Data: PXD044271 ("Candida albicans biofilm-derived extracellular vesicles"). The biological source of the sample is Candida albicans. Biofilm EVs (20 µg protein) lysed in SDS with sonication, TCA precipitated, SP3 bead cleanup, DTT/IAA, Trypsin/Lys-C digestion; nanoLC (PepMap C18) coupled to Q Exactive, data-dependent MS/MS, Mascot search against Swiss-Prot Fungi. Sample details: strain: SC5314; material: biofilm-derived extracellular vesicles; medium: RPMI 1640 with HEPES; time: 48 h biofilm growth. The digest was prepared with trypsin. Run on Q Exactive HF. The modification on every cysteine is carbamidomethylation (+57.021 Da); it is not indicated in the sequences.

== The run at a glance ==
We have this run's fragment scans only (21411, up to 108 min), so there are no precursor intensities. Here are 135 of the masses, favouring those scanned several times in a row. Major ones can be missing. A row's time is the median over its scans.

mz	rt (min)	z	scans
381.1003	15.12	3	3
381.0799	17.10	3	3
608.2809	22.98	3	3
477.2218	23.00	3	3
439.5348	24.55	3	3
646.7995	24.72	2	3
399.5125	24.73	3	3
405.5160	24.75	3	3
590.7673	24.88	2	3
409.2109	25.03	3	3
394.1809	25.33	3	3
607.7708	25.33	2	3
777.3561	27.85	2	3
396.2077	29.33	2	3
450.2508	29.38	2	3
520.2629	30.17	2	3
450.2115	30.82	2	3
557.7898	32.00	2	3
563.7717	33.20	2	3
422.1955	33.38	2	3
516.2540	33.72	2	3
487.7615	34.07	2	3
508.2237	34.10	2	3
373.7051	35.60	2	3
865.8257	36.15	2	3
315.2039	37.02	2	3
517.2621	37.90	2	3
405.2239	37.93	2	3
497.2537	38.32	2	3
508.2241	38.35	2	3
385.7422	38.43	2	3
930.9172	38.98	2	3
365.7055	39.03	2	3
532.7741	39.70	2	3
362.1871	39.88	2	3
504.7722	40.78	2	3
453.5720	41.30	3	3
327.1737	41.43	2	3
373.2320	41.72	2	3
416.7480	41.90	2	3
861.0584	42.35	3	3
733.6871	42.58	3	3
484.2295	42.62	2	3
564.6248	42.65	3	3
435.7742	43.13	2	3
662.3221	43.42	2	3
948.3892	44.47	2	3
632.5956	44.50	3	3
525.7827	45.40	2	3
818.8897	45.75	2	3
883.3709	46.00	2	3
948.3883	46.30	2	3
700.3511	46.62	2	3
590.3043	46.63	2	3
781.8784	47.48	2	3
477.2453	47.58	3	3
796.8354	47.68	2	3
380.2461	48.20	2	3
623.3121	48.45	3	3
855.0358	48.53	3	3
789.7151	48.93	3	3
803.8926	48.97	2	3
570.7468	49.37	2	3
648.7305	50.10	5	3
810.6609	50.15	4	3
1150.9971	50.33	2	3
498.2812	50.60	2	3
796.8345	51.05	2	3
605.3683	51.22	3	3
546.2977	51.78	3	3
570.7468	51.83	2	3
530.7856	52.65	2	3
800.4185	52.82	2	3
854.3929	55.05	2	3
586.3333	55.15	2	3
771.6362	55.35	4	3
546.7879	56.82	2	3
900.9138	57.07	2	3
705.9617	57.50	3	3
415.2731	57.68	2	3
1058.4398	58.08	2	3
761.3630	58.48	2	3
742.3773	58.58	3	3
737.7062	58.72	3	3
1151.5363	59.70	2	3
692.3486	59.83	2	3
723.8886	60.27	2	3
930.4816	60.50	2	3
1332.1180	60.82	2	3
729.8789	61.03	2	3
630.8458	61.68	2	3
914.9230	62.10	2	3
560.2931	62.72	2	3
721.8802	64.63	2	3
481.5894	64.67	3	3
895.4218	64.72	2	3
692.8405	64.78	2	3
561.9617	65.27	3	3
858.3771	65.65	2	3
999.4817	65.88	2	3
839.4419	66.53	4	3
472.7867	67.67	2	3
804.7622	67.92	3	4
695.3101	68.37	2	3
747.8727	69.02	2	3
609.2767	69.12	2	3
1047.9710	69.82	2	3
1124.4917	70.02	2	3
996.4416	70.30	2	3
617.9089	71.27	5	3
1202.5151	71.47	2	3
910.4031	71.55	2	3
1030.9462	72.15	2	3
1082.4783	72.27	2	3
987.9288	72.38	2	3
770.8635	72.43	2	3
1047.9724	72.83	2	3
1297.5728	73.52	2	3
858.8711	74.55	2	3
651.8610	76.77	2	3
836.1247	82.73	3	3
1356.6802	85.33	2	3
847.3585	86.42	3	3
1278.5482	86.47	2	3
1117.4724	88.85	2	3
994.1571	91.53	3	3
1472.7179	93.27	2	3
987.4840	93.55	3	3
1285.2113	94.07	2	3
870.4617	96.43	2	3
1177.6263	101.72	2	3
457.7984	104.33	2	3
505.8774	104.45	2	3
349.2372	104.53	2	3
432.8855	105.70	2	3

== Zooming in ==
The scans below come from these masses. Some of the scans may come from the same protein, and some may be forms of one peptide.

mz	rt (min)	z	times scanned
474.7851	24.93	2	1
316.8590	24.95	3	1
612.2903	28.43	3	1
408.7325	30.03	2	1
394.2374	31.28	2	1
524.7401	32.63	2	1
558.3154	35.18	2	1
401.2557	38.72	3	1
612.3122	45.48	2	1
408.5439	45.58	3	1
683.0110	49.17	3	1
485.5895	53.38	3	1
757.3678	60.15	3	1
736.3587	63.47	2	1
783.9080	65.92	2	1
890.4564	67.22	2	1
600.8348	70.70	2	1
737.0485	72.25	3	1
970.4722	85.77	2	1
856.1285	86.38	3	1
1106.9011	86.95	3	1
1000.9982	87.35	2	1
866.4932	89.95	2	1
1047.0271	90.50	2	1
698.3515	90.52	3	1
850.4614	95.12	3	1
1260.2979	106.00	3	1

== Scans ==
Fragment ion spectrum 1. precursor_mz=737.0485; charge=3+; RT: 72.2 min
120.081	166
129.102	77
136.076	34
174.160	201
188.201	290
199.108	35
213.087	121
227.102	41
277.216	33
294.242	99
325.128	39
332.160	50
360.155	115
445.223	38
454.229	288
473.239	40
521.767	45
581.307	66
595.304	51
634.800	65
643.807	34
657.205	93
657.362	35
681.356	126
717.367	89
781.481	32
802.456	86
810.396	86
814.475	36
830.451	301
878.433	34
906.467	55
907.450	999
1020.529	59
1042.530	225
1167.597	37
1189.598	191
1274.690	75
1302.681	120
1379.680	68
Annotated peaks: imm. F at 120.081; imm. Y at 136.076; int PE-28 at 199.108; int PD at 213.087; int PE at 227.102; int PDF at 360.155; y7-18^2 at 445.223; y7^2 at 454.229; int FLPD at 473.239; b9^2 at 521.767; b10^2 at 595.304; y5 at 681.356; b6 at 717.367; a7 at 802.456; y6 at 810.396; b7 at 830.451; y7 at 907.450; y8 at 1020.529; b9 at 1042.530; y9 at 1167.597; b10 at 1189.598; a11 at 1274.690; b11 at 1302.681; y11 at 1379.680
Best match: LRDQGFLPDFLPETEYIR 90%

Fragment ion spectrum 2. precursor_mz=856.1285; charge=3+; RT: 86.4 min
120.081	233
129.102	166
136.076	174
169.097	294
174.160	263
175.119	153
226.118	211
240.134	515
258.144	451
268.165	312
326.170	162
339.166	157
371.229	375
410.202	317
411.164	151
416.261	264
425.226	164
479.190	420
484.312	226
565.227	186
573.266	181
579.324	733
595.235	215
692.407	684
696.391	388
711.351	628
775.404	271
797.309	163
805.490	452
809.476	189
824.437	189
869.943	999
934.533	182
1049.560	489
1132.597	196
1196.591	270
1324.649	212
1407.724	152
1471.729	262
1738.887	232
Annotated peaks: imm. F at 120.081; imm. Y at 136.076; int PA at 169.097; y1 at 175.119; b3-18 at 240.134; b3 at 258.144; int PAV at 268.165; b4 at 371.229; y3 at 416.261; b5 at 484.312; y4 at 579.324; y5 at 692.407; b7-18 at 696.391; y6 at 805.490; b8-18 at 809.476; y14^2 at 869.943; y7 at 934.533; y8 at 1049.560; y9-64 at 1132.597; y9 at 1196.591; y10 at 1324.649; y11-64 at 1407.724; y11 at 1471.729; y14 at 1738.887
Best match: ASVLIETIPAVFQM(ox)DEIIYQLR with an M+1 precursor 99%

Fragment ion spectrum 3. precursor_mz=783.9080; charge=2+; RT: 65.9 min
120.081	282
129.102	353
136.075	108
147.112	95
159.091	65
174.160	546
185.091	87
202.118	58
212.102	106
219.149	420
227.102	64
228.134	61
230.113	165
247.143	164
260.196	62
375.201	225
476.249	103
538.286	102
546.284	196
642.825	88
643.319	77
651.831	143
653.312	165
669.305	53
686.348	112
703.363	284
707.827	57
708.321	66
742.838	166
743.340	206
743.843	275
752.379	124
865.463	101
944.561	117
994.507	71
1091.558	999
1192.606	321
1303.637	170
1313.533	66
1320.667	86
Annotated peaks: imm. F at 120.081; y1-18 at 129.102; imm. Y at 136.075; y1 at 147.112; int QT-28 at 202.118; int QT-18 at 212.102; a2 at 219.149; int PE at 227.102; int VQ at 228.134; int QT at 230.113; b2 at 247.143; y2 at 260.196; b3 at 375.201; b4 at 476.249; y4 at 538.286; y9^2 at 546.284; y11-18^2 at 651.831; y5 at 653.312; int PELVDD at 669.305; y6 at 752.379; y7 at 865.463; y8 at 994.507; y9 at 1091.558; y10 at 1192.606; y11-17 at 1303.637; y11 at 1320.667
Best match: FVQTPELVDDYLK 99%

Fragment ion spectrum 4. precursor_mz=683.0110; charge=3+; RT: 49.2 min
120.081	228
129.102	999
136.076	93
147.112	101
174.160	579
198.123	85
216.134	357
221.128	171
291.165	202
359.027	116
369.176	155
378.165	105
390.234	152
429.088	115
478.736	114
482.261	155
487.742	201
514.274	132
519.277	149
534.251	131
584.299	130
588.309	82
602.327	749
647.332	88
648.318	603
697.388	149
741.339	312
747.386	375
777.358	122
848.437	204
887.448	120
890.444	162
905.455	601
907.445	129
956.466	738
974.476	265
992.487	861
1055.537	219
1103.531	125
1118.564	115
Annotated peaks: y1-18 at 129.102; y1 at 147.112; b2-18 at 198.123; b2 at 216.134; y3 at 291.165; int PGDV at 369.176; y4 at 390.234; b10^2 at 478.736; int PGDVI at 482.261; y10-18^2 at 487.742; y5 at 519.277; b6 at 584.299; y6 at 648.318; b7 at 697.388; y7 at 747.386; y8 at 848.437; y9-18 at 887.448; y9 at 905.455; b19^2 at 907.445; b10 at 956.466; y10-18 at 974.476; y10 at 992.487; b11 at 1055.537
Best match: SKPGDVIGSDVSGTVEEVGSK 99%

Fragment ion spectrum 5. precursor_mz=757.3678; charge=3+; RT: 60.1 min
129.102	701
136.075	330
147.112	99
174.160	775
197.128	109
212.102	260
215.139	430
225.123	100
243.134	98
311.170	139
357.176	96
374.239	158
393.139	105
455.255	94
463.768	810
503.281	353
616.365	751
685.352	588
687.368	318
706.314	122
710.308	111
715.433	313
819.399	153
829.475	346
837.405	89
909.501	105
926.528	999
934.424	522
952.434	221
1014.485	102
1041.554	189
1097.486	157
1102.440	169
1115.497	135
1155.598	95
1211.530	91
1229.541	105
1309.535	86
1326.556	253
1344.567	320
Annotated peaks: y1-18 at 129.102; imm. Y at 136.075; y1 at 147.112; int PN at 212.102; a2 at 215.139; b2-18 at 225.123; b2 at 243.134; int PNV at 311.170; int IEN at 357.176; y3 at 374.239; int DYN at 393.139; y8-17^2 at 455.255; y8^2 at 463.768; y4 at 503.281; y5 at 616.365; b7-18 at 706.314; y6 at 715.433; b8-18 at 819.399; y7 at 829.475; b8 at 837.405; y8-17 at 909.501; y8 at 926.528; b9-18 at 934.424; b9 at 952.434; y18^2 at 1014.485; y9 at 1041.554; b10-18 at 1097.486; b10 at 1115.497; y10 at 1155.598; b11-18 at 1211.530; b11 at 1229.541; b12-18 at 1326.556; b12 at 1344.567
Best match: ELGADHTLDYNDPNVIENLK 99%

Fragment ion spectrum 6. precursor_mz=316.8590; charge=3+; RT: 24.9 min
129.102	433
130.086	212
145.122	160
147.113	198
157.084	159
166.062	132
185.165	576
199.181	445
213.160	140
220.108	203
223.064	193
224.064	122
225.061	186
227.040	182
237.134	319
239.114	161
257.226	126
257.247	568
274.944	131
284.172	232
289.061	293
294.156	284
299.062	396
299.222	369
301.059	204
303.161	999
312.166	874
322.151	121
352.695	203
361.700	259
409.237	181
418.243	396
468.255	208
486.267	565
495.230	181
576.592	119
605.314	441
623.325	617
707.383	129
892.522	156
Annotated peaks: y1-18 at 129.102; y1-17 at 130.086; y1 at 147.113; int LV-28 at 185.165; a2 at 199.181; int LV at 213.160; int VH at 237.134; int HT at 239.114; y2 at 284.172; y5-18^2 at 303.161; y5^2 at 312.166; y6-18^2 at 352.695; y6^2 at 361.700; y7-18^2 at 409.237; y7^2 at 418.243; y4-18 at 468.255; y4 at 486.267; y5-18 at 605.314; y5 at 623.325
Best match: LLVHTTHK 99%

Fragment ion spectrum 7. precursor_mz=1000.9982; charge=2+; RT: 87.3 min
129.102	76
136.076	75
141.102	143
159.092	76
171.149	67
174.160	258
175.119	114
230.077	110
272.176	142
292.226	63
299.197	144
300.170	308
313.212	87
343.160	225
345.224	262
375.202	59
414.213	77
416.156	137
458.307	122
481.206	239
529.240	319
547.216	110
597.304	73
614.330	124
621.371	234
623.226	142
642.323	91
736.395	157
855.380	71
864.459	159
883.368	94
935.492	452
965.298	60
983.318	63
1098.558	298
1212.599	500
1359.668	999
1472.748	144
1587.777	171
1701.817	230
Annotated peaks: imm. Y at 136.076; imm. W at 159.092; y1 at 175.119; int ND at 230.077; a2 at 272.176; b2 at 300.170; int NDI at 343.160; y3 at 345.224; int IFN at 375.202; b3 at 414.213; int WND at 416.156; y4 at 458.307; b4 at 529.240; a5 at 614.330; y5 at 621.371; b5 at 642.323; y6 at 736.395; y7 at 864.459; y8 at 935.492; y9 at 1098.558; y10 at 1212.599; y11 at 1359.668; y12 at 1472.748; y13 at 1587.777; y14 at 1701.817
Best match: LWNDIFNYAQDYIGLR 99%

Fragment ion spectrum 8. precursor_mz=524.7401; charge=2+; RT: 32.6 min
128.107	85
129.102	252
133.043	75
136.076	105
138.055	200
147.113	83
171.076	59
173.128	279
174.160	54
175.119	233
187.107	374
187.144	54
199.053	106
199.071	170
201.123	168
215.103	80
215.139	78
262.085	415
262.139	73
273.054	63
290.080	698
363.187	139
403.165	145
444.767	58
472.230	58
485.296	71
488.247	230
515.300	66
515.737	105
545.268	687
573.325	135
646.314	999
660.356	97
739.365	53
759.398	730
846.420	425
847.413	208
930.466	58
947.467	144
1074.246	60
Annotated peaks: a1 at 133.043; y1 at 175.119; int IT-28 at 187.144; int IT at 215.139; a2 at 262.085; b2 at 290.080; b3 at 403.165; y4 at 488.247; parent-18^2 at 515.737; y5 at 545.268; y6 at 646.314; y7 at 759.398
Best match: CEITGPTDR 99%

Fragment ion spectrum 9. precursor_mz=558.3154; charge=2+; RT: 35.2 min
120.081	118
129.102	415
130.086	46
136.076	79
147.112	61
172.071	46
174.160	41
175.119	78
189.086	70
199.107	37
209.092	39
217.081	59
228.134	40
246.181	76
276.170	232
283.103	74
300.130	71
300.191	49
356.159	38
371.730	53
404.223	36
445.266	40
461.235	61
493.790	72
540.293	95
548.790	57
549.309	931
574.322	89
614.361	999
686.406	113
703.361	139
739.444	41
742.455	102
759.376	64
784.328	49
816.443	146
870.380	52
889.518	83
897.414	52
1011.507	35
Annotated peaks: imm. F at 120.081; y1 at 175.119; a2 at 199.107; b2-18 at 209.092; int FK at 276.170; b3-18 at 356.159; y6^2 at 371.730; y3 at 404.223; y7^2 at 445.266; y8^2 at 493.790; parent-18^2 at 549.309; y5 at 614.361; y6 at 742.455; y7 at 889.518
Best match: EPFKPITQR 99%

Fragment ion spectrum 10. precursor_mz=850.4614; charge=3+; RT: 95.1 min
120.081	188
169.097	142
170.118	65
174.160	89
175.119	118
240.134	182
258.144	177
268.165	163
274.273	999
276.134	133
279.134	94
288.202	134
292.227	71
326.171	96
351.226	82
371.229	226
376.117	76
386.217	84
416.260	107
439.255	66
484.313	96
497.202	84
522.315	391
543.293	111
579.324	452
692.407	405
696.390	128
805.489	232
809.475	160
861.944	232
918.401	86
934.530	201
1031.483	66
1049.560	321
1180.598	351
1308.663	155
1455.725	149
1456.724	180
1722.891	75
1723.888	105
Annotated peaks: imm. F at 120.081; int PA at 169.097; y1 at 175.119; b3-18 at 240.134; b3 at 258.144; int PAV at 268.165; int FQ at 276.134; y2 at 288.202; b4 at 371.229; int MDE at 376.117; y3 at 416.260; b5 at 484.313; int PAVFQ at 543.293; y4 at 579.324; y5 at 692.407; b7-18 at 696.390; y6 at 805.489; b8-18 at 809.475; y14^2 at 861.944; y7 at 934.530; y8 at 1049.560; y9 at 1180.598; y10 at 1308.663; y11 at 1455.725; y11 13C at 1456.724; y14 at 1722.891; y14 13C at 1723.888
Best match: ASVLIETIPAVFQMDEIIYQLR 99%

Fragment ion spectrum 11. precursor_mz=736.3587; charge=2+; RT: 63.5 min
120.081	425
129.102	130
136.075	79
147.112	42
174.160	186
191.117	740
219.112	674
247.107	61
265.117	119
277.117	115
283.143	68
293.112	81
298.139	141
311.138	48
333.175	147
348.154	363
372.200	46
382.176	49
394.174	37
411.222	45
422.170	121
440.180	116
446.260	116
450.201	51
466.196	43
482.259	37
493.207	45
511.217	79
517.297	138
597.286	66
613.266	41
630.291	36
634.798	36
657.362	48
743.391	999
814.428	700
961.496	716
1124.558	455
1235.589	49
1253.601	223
Annotated peaks: imm. F at 120.081; y1-18 at 129.102; imm. Y at 136.075; y1 at 147.112; a2 at 191.117; b2 at 219.112; int EY-28 at 265.117; int FE at 277.117; int YF-28 at 283.143; int EY at 293.112; int APE at 298.139; int YF at 311.138; y3 at 333.175; b3 at 348.154; y7^2 at 372.200; int YFA at 382.176; int PEAL at 411.222; int FEY-18 at 422.170; int FEY at 440.180; y4 at 446.260; b4-18 at 493.207; b4 at 511.217; y5 at 517.297; int PEALGE at 597.286; y7 at 743.391; y8 at 814.428; y9 at 961.496; y10 at 1124.558; y11-18 at 1235.589; y11 at 1253.601
Best match: AFEYFAPEALGEK 99%

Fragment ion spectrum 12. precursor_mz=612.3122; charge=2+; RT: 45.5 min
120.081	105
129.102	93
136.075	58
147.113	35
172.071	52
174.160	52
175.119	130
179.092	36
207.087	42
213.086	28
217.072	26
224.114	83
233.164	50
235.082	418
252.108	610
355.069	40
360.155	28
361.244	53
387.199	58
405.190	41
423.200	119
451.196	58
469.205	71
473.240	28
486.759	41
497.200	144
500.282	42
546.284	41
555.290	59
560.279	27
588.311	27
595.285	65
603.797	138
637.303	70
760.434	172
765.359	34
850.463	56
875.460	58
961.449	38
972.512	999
Annotated peaks: imm. F at 120.081; y1 at 175.119; int PD at 213.086; a2 at 224.114; b2-17 at 235.082; b2 at 252.108; int PDF at 360.155; y3 at 387.199; int PDFI at 473.240; y8^2 at 486.759; y4 at 500.282; y9-18^2 at 546.284; y9^2 at 555.290; parent-17^2 at 603.797; y6 at 760.434; y7 at 875.460; y8 at 972.512
Best match: NHPDFILPDR 99%

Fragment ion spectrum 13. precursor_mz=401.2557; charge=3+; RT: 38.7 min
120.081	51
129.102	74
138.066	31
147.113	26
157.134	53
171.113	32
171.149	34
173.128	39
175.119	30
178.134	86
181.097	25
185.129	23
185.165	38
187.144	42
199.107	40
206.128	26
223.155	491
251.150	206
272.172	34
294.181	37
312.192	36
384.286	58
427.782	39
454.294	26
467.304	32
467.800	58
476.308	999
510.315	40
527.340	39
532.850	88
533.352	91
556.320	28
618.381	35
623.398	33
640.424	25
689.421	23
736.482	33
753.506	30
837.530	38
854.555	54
Annotated peaks: int PT-28 at 171.113; y1 at 175.119; int PT-18 at 181.097; int PT at 199.107; y3-17^2 at 206.128; a2 at 223.155; b2 at 251.150; y2 at 272.172; int IPT-18 at 294.181; int IPT at 312.192; y7^2 at 427.782; y8-18^2 at 467.304; y8-17^2 at 467.800; y8^2 at 476.308; y4-17 at 510.315; y4 at 527.340; y9^2 at 532.850; y9^2 13C at 533.352; y5-17 at 623.398; y5 at 640.424; y6-17 at 736.482; y6 at 753.506; y7-17 at 837.530; y7 at 854.555
Best match: HIPTLIVRPR 99%

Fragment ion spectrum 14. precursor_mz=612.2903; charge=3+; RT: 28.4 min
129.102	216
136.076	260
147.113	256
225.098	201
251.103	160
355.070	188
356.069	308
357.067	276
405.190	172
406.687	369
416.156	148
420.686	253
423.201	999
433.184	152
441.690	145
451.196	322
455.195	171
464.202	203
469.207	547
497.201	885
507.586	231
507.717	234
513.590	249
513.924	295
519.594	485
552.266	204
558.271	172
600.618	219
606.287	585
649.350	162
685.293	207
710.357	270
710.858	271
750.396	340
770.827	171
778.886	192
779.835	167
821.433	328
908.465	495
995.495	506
Annotated peaks: y1-18 at 129.102; imm. Y at 136.076; y1 at 147.113; int HS at 225.098; a2 at 251.103; b3 at 416.156; b7^2 at 420.686; b8-18^2 at 455.195; b8^2 at 464.202; b9^2 at 507.717; y15^3 at 519.594; y11-17^2 at 558.271; parent-18^3 at 606.287; y6 at 649.350; b6-18 at 685.293; y14^2 at 710.357; y14^2 13C at 710.858; y7 at 750.396; y15^2 at 778.886; y8 at 821.433; y9 at 908.465; y10 at 995.495
Best match: YDHSLSHSSATNSSTIK 99%

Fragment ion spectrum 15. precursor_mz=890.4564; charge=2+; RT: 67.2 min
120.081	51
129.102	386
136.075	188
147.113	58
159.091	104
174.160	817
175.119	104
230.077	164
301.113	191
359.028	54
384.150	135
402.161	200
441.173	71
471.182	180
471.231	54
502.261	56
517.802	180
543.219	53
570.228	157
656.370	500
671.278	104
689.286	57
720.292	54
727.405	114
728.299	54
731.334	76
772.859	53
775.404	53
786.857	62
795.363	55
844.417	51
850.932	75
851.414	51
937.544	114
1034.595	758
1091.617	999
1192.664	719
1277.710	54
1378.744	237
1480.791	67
Annotated peaks: imm. W at 159.091; y1 at 175.119; b2 at 230.077; b3 at 301.113; b4-18 at 384.150; b4 at 402.161; y10^2 at 517.802; b5-18 at 570.228; y6 at 656.370; b6-18 at 671.278; b6 at 689.286; y7 at 727.405; b7-18 at 728.299; y9 at 937.544; y10 at 1034.595; y11 at 1091.617; y12 at 1192.664; y13 at 1378.744
Best match: NDATWTGPPLAPGLVDR 99%

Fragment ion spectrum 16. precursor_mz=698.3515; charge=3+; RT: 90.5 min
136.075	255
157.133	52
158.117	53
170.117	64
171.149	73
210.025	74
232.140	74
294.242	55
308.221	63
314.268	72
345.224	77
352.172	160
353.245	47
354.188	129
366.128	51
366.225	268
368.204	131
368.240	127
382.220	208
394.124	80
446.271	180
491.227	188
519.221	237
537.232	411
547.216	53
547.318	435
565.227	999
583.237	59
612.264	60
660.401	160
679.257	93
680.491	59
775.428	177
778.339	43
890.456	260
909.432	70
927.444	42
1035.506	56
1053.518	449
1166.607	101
Annotated peaks: imm. Y at 136.075; y2 at 232.140; y3 at 345.224; b3 at 366.128; int YDD at 394.124; y4 at 446.271; y5 at 547.318; b5 at 612.264; y6 at 660.401; y7 at 775.428; y8 at 890.456; b8-18 at 909.432; b8 at 927.444; y9-18 at 1035.506; y9 at 1053.518; y10 at 1166.607
Best match: YSDFVTTLIYDDITTIGR 99%

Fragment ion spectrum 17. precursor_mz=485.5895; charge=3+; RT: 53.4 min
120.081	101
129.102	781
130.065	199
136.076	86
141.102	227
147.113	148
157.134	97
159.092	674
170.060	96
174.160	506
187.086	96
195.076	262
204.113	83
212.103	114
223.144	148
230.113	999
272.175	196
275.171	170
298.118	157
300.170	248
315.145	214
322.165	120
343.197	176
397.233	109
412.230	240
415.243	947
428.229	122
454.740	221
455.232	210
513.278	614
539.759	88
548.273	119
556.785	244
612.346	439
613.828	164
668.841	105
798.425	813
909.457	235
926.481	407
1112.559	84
Annotated peaks: y1-18 at 129.102; y1 at 147.113; imm. W at 159.092; b2-18 at 212.103; b2 at 230.113; int IW-28 at 272.175; y3 at 275.171; int IW at 300.170; int WQ at 315.145; b3 at 343.197; y4 at 412.230; int QIW at 428.229; y8-18^2 at 454.740; y8-17^2 at 455.232; y5 at 513.278; y9-17^2 at 548.273; y9^2 at 556.785; y6 at 612.346; y11-17^2 at 668.841; y7 at 798.425; y8-17 at 909.457; y8 at 926.481; y9 at 1112.559
Best match: TQIWQWVTHGAK 99%

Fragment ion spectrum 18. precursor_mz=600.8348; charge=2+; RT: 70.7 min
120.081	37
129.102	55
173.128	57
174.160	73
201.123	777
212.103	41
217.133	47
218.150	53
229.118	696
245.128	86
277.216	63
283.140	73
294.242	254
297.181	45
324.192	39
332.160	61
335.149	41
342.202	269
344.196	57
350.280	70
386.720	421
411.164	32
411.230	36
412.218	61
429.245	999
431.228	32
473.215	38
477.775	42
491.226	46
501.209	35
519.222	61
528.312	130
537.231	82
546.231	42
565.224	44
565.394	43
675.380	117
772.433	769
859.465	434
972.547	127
Annotated peaks: imm. F at 120.081; y1-18 at 129.102; a2 at 201.123; int PN at 212.103; int PF-28 at 217.133; y2 at 218.150; b2 at 229.118; int PF at 245.128; int PNA at 283.140; b3-18 at 324.192; int SPF at 332.160; b3 at 342.202; int PFV at 344.196; y7^2 at 386.720; y4-17 at 412.218; y4 at 429.245; int SPFV at 431.228; y9-18^2 at 477.775; y5 at 528.312; y6 at 675.380; y8 at 859.465; y9 at 972.547
Best match: DLLSPFVPNAK 99%

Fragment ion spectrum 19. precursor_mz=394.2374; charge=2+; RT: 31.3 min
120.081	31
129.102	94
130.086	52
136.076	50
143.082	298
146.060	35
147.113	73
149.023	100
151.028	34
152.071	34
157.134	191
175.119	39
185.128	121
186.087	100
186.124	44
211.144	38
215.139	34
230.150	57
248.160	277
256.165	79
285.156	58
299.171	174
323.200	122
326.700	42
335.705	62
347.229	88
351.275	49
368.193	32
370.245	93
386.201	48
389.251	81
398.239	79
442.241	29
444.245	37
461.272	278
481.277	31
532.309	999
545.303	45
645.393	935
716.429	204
Annotated peaks: y1-18 at 129.102; y1-17 at 130.086; b2 at 143.082; y1 at 147.113; int AL-28 at 157.134; int AL at 185.128; int AN at 186.087; y2-18 at 230.150; y2 at 248.160; b3 at 256.165; int ANV at 285.156; int LAN at 299.171; y6^2 at 323.200; y3 at 347.229; int ANVT at 386.201; int LANV at 398.239; y4-17 at 444.245; y4 at 461.272; y5 at 532.309; y6 at 645.393; y7 at 716.429
Best match: AALANVTK 99%

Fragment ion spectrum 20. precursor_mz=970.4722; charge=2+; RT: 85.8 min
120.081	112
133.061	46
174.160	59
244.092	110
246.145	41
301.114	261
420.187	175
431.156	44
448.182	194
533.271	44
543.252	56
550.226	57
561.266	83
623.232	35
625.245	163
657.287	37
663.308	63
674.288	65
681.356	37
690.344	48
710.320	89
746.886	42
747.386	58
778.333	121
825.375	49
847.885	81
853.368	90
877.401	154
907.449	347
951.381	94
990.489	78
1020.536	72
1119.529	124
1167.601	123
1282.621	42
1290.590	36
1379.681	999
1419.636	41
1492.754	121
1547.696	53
Against scan 1, the neutral mass is about 269.19 Da lighter. Shared peaks include scan 1's y5, y7, y8, y9 and y11. Moved by the same mass: that scan's b6 to 448.182 (b4 here), b7 to 561.266 (b5 here).
Annotated peaks: imm. F at 120.081; b2 at 244.092; b3 at 301.114; a4 at 420.187; b4-17 at 431.156; b4 at 448.182; a5 at 533.271; b5-18 at 543.252; b5 at 561.266; y5 at 681.356; y11^2 at 690.344; y12^2 at 746.886; y12^2 13C at 747.386; y7 at 907.449; y8 at 1020.536; y9 at 1167.601; y10 at 1282.621; y11 at 1379.681; y12 at 1492.754
Best match: DQGFLPDFLPETEYIR 99%

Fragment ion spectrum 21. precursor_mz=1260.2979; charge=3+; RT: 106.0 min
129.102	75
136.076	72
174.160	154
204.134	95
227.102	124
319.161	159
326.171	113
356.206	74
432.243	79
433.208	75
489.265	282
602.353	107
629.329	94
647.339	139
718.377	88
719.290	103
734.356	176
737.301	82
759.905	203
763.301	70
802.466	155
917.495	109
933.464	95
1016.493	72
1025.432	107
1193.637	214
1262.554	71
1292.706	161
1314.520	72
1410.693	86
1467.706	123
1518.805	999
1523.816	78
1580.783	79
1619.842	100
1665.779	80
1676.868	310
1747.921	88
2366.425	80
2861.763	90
Annotated peaks: y1-18 at 129.102; imm. Y at 136.076; y2 at 204.134; int PE at 227.102; y3 at 319.161; int PEV at 326.171; y4 at 432.243; b4 at 433.208; y5 at 489.265; y6 at 602.353; b6-18 at 629.329; b6 at 647.339; b7 at 718.377; y14^2 at 759.905; y8 at 802.466; y9 at 917.495; b9 at 933.464; b10-18 at 1016.493; y11 at 1193.637; y12 at 1292.706; b13 at 1410.693; b14 at 1467.706; y14 at 1518.805; b15 at 1580.783; y15 at 1619.842; y16 at 1676.868; y17 at 1747.921
Best match: FGLDTIANTTTFQGLYDATAGTPEVYLDSLLGLDGK with an M+1 precursor 99%

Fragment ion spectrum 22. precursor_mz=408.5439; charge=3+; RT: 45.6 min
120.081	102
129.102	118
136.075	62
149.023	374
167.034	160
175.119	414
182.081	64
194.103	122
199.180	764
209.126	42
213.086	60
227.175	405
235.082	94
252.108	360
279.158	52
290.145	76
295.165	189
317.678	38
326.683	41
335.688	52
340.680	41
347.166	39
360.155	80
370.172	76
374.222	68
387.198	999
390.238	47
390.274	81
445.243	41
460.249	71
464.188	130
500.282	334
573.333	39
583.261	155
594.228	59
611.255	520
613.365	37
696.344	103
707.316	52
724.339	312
Same neutral mass as scan 12, at another charge and at about the same time. Shared peaks include scan 12's b2, y1, y3 and y4.
Annotated peaks: imm. F at 120.081; y1 at 175.119; y3^2 at 194.103; int IL-28 at 199.180; int PD at 213.086; int IL at 227.175; b2-17 at 235.082; b2 at 252.108; y2 at 290.145; int PDF at 360.155; y3-17 at 370.172; y3 at 387.198; b4 at 464.188; y4 at 500.282; a5 at 583.261; b5-17 at 594.228; b5 at 611.255; y5 at 613.365; a6 at 696.344; b6-17 at 707.316; b6 at 724.339
Best match: NHPDFILPDR 99%

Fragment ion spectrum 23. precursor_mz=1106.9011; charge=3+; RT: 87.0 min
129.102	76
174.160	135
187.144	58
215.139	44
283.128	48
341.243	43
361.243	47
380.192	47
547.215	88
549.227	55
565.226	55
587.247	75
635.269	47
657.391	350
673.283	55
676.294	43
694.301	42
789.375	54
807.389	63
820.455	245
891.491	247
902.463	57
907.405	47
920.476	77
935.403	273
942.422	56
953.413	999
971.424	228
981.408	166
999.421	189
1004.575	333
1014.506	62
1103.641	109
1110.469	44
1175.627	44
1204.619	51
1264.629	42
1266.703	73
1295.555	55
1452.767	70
Annotated peaks: y1-18 at 129.102; y3 at 361.243; y6 at 657.391; b7-18 at 676.294; b7 at 694.301; b8-18 at 789.375; b8 at 807.389; y7 at 820.455; y8 at 891.491; b9-18 at 902.463; b9 at 920.476; y9 at 1004.575; y10 at 1103.641; b12 at 1204.619; y11 at 1266.703; y13 at 1452.767
Best match: GDTVSSFIIGNISPDSGAFGEYVIAYPQATIK with an M+1 precursor 90%

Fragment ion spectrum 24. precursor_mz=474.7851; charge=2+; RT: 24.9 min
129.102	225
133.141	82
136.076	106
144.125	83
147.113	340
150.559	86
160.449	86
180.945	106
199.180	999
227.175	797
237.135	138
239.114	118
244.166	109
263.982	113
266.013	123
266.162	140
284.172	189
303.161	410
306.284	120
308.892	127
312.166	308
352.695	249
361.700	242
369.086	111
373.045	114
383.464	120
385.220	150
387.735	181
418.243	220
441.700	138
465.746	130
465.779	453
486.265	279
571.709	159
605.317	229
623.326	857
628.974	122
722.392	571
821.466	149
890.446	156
Same neutral mass as scan 6, in a different charge state and at about the same time. Shared peaks include that scan's y1, y2, y4, y5, y5^2, y6^2 and y7^2.
Annotated peaks: y1-18 at 129.102; y1 at 147.113; a2 at 199.180; b2 at 227.175; int VH at 237.135; int HT at 239.114; y2-18 at 266.162; y2 at 284.172; y5-18^2 at 303.161; y5^2 at 312.166; y6-18^2 at 352.695; y6^2 at 361.700; y3 at 385.220; y7^2 at 418.243; parent-18^2 at 465.779; y4 at 486.265; y5-18 at 605.317; y5 at 623.326; y6 at 722.392
Best match: LLVHTTHK 99%

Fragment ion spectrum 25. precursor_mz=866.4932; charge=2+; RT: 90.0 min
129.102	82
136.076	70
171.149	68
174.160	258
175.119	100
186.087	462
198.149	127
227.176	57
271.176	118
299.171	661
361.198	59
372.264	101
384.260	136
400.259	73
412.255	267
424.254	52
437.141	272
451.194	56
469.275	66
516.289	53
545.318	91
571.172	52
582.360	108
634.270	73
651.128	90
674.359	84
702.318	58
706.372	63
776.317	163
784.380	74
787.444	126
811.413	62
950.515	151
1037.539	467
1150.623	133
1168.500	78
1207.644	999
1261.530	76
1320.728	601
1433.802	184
Annotated peaks: imm. Y at 136.076; y1 at 175.119; b2 at 186.087; int II at 227.176; a3 at 271.176; b3 at 299.171; a4 at 384.260; b4 at 412.255; y4 at 545.318; b6 at 582.360; y5 at 674.359; y6 at 787.444; y7 at 950.515; y8 at 1037.539; y9 at 1150.623; y10 at 1207.644; y11 at 1320.728; y12 at 1433.802
Best match: ANIIIGISYIEAWLR 99%

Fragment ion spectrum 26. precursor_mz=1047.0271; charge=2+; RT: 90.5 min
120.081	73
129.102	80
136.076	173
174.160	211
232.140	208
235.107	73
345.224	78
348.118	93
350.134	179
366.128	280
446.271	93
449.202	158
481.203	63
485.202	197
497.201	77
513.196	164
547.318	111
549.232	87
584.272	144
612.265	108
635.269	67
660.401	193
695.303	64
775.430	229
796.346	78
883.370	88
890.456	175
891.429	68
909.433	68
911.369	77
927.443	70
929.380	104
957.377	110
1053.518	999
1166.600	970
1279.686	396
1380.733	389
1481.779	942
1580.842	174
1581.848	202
The same neutral mass as scan 16, in a different charge state and at about the same time. Recurring here: scan 16's y3, y4, y5, y6, y7, y8, y9 and y10.
Annotated peaks: imm. F at 120.081; imm. Y at 136.076; y2 at 232.140; y3 at 345.224; b3-18 at 348.118; int SDF at 350.134; b3 at 366.128; y4 at 446.271; int SDFV at 449.202; a4 at 485.202; b4 at 513.196; y5 at 547.318; a5 at 584.272; b5 at 612.265; y6 at 660.401; b6-18 at 695.303; y7 at 775.430; b7-18 at 796.346; y8 at 890.456; b8-18 at 909.433; b8 at 927.443; y9 at 1053.518; y10 at 1166.600; y11 at 1279.686; y12 at 1380.733; y13 at 1481.779; y14 at 1580.842; y14 13C at 1581.848
Best match: YSDFVTTLIYDDITTIGR 99%

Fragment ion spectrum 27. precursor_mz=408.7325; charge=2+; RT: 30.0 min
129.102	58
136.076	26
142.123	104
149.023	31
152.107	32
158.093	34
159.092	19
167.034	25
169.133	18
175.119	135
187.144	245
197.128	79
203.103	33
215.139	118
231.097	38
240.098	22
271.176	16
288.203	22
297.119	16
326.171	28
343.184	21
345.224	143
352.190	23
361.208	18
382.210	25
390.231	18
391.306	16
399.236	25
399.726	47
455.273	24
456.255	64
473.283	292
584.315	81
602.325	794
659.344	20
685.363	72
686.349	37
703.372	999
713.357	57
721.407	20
Annotated peaks: y1-17 at 158.093; y1 at 175.119; a2 at 187.144; b2-18 at 197.128; int TE-28 at 203.103; b2 at 215.139; int TE at 231.097; y2-17 at 271.176; y2 at 288.203; b3-18 at 326.171; y6-18^2 at 343.184; y3 at 345.224; y6^2 at 352.190; parent-18^2 at 399.726; y4-18 at 455.273; y4-17 at 456.255; y4 at 473.283; y5-18 at 584.315; y5 at 602.325; y6-18 at 685.363; y6-17 at 686.349; y6 at 703.372
Best match: ITEQGIR 99%

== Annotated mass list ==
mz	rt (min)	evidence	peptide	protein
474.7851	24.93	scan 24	LLVHTTHK	MLS1
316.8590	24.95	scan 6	LLVHTTHK	MLS1
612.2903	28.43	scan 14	YDHSLSHSSATNSSTIK	IFR2
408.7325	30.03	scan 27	ITEQGIR	MLS1
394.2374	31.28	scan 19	AALANVTK	MLS1
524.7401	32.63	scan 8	CEITGPTDR	MLS1
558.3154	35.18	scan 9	EPFKPITQR	MLS1
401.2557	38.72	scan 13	HIPTLIVRPR	MLS1
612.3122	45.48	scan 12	NHPDFILPDR	MLS1
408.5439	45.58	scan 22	NHPDFILPDR	MLS1
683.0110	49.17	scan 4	SKPGDVIGSDVSGTVEEVGSK	IFR2
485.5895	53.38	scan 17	TQIWQWVTHGAK	MLS1
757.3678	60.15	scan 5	ELGADHTLDYNDPNVIENLK	IFR2
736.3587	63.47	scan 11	AFEYFAPEALGEK	MLS1
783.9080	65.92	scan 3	FVQTPELVDDYLK	IFR2
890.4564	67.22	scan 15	NDATWTGPPLAPGLVDR	MLS1
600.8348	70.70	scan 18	DLLSPFVPNAK	MLS1
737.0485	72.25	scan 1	LRDQGFLPDFLPETEYIR	MLS1
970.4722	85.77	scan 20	DQGFLPDFLPETEYIR	MLS1
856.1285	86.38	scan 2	ASVLIETIPAVFQM(ox)DEIIYQLR with an M+1 precursor	MLS1
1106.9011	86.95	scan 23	GDTVSSFIIGNISPDSGAFGEYVIAYPQATIK with an M+1 precursor	IFR2
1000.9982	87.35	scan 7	LWNDIFNYAQDYIGLR	MLS1
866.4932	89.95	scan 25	ANIIIGISYIEAWLR	MLS1
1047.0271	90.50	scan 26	YSDFVTTLIYDDITTIGR	MLS1
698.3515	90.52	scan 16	YSDFVTTLIYDDITTIGR	MLS1
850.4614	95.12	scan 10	ASVLIETIPAVFQMDEIIYQLR	MLS1
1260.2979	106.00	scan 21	FGLDTIANTTTFQGLYDATAGTPEVYLDSLLGLDGK with an M+1 precursor	IFR2

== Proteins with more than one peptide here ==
- Scans 1, 2, 6, 7, 8, 9, 10, 11, 12, 13, 15, 16, 17, 18, 19, 20, 22, 24, 25, 26 and 27: 17 peptides of Malate synthase (MLS1, Q5APD2). These scans cover residues 61-95, 97-105, 167-176, 232-247, 253-274, 297-306, 322-329, 353-360, 404-445, 467-478 and 514-544 of its 551 residues.
- Scans 3, 4, 5, 14, 21 and 23: 6 peptides of Ifr2p (IFR2, A0A1D8PSE7). These scans cover residues 53-73, 80-128, 202-221, 228-263 and 297-309 of its 358 residues.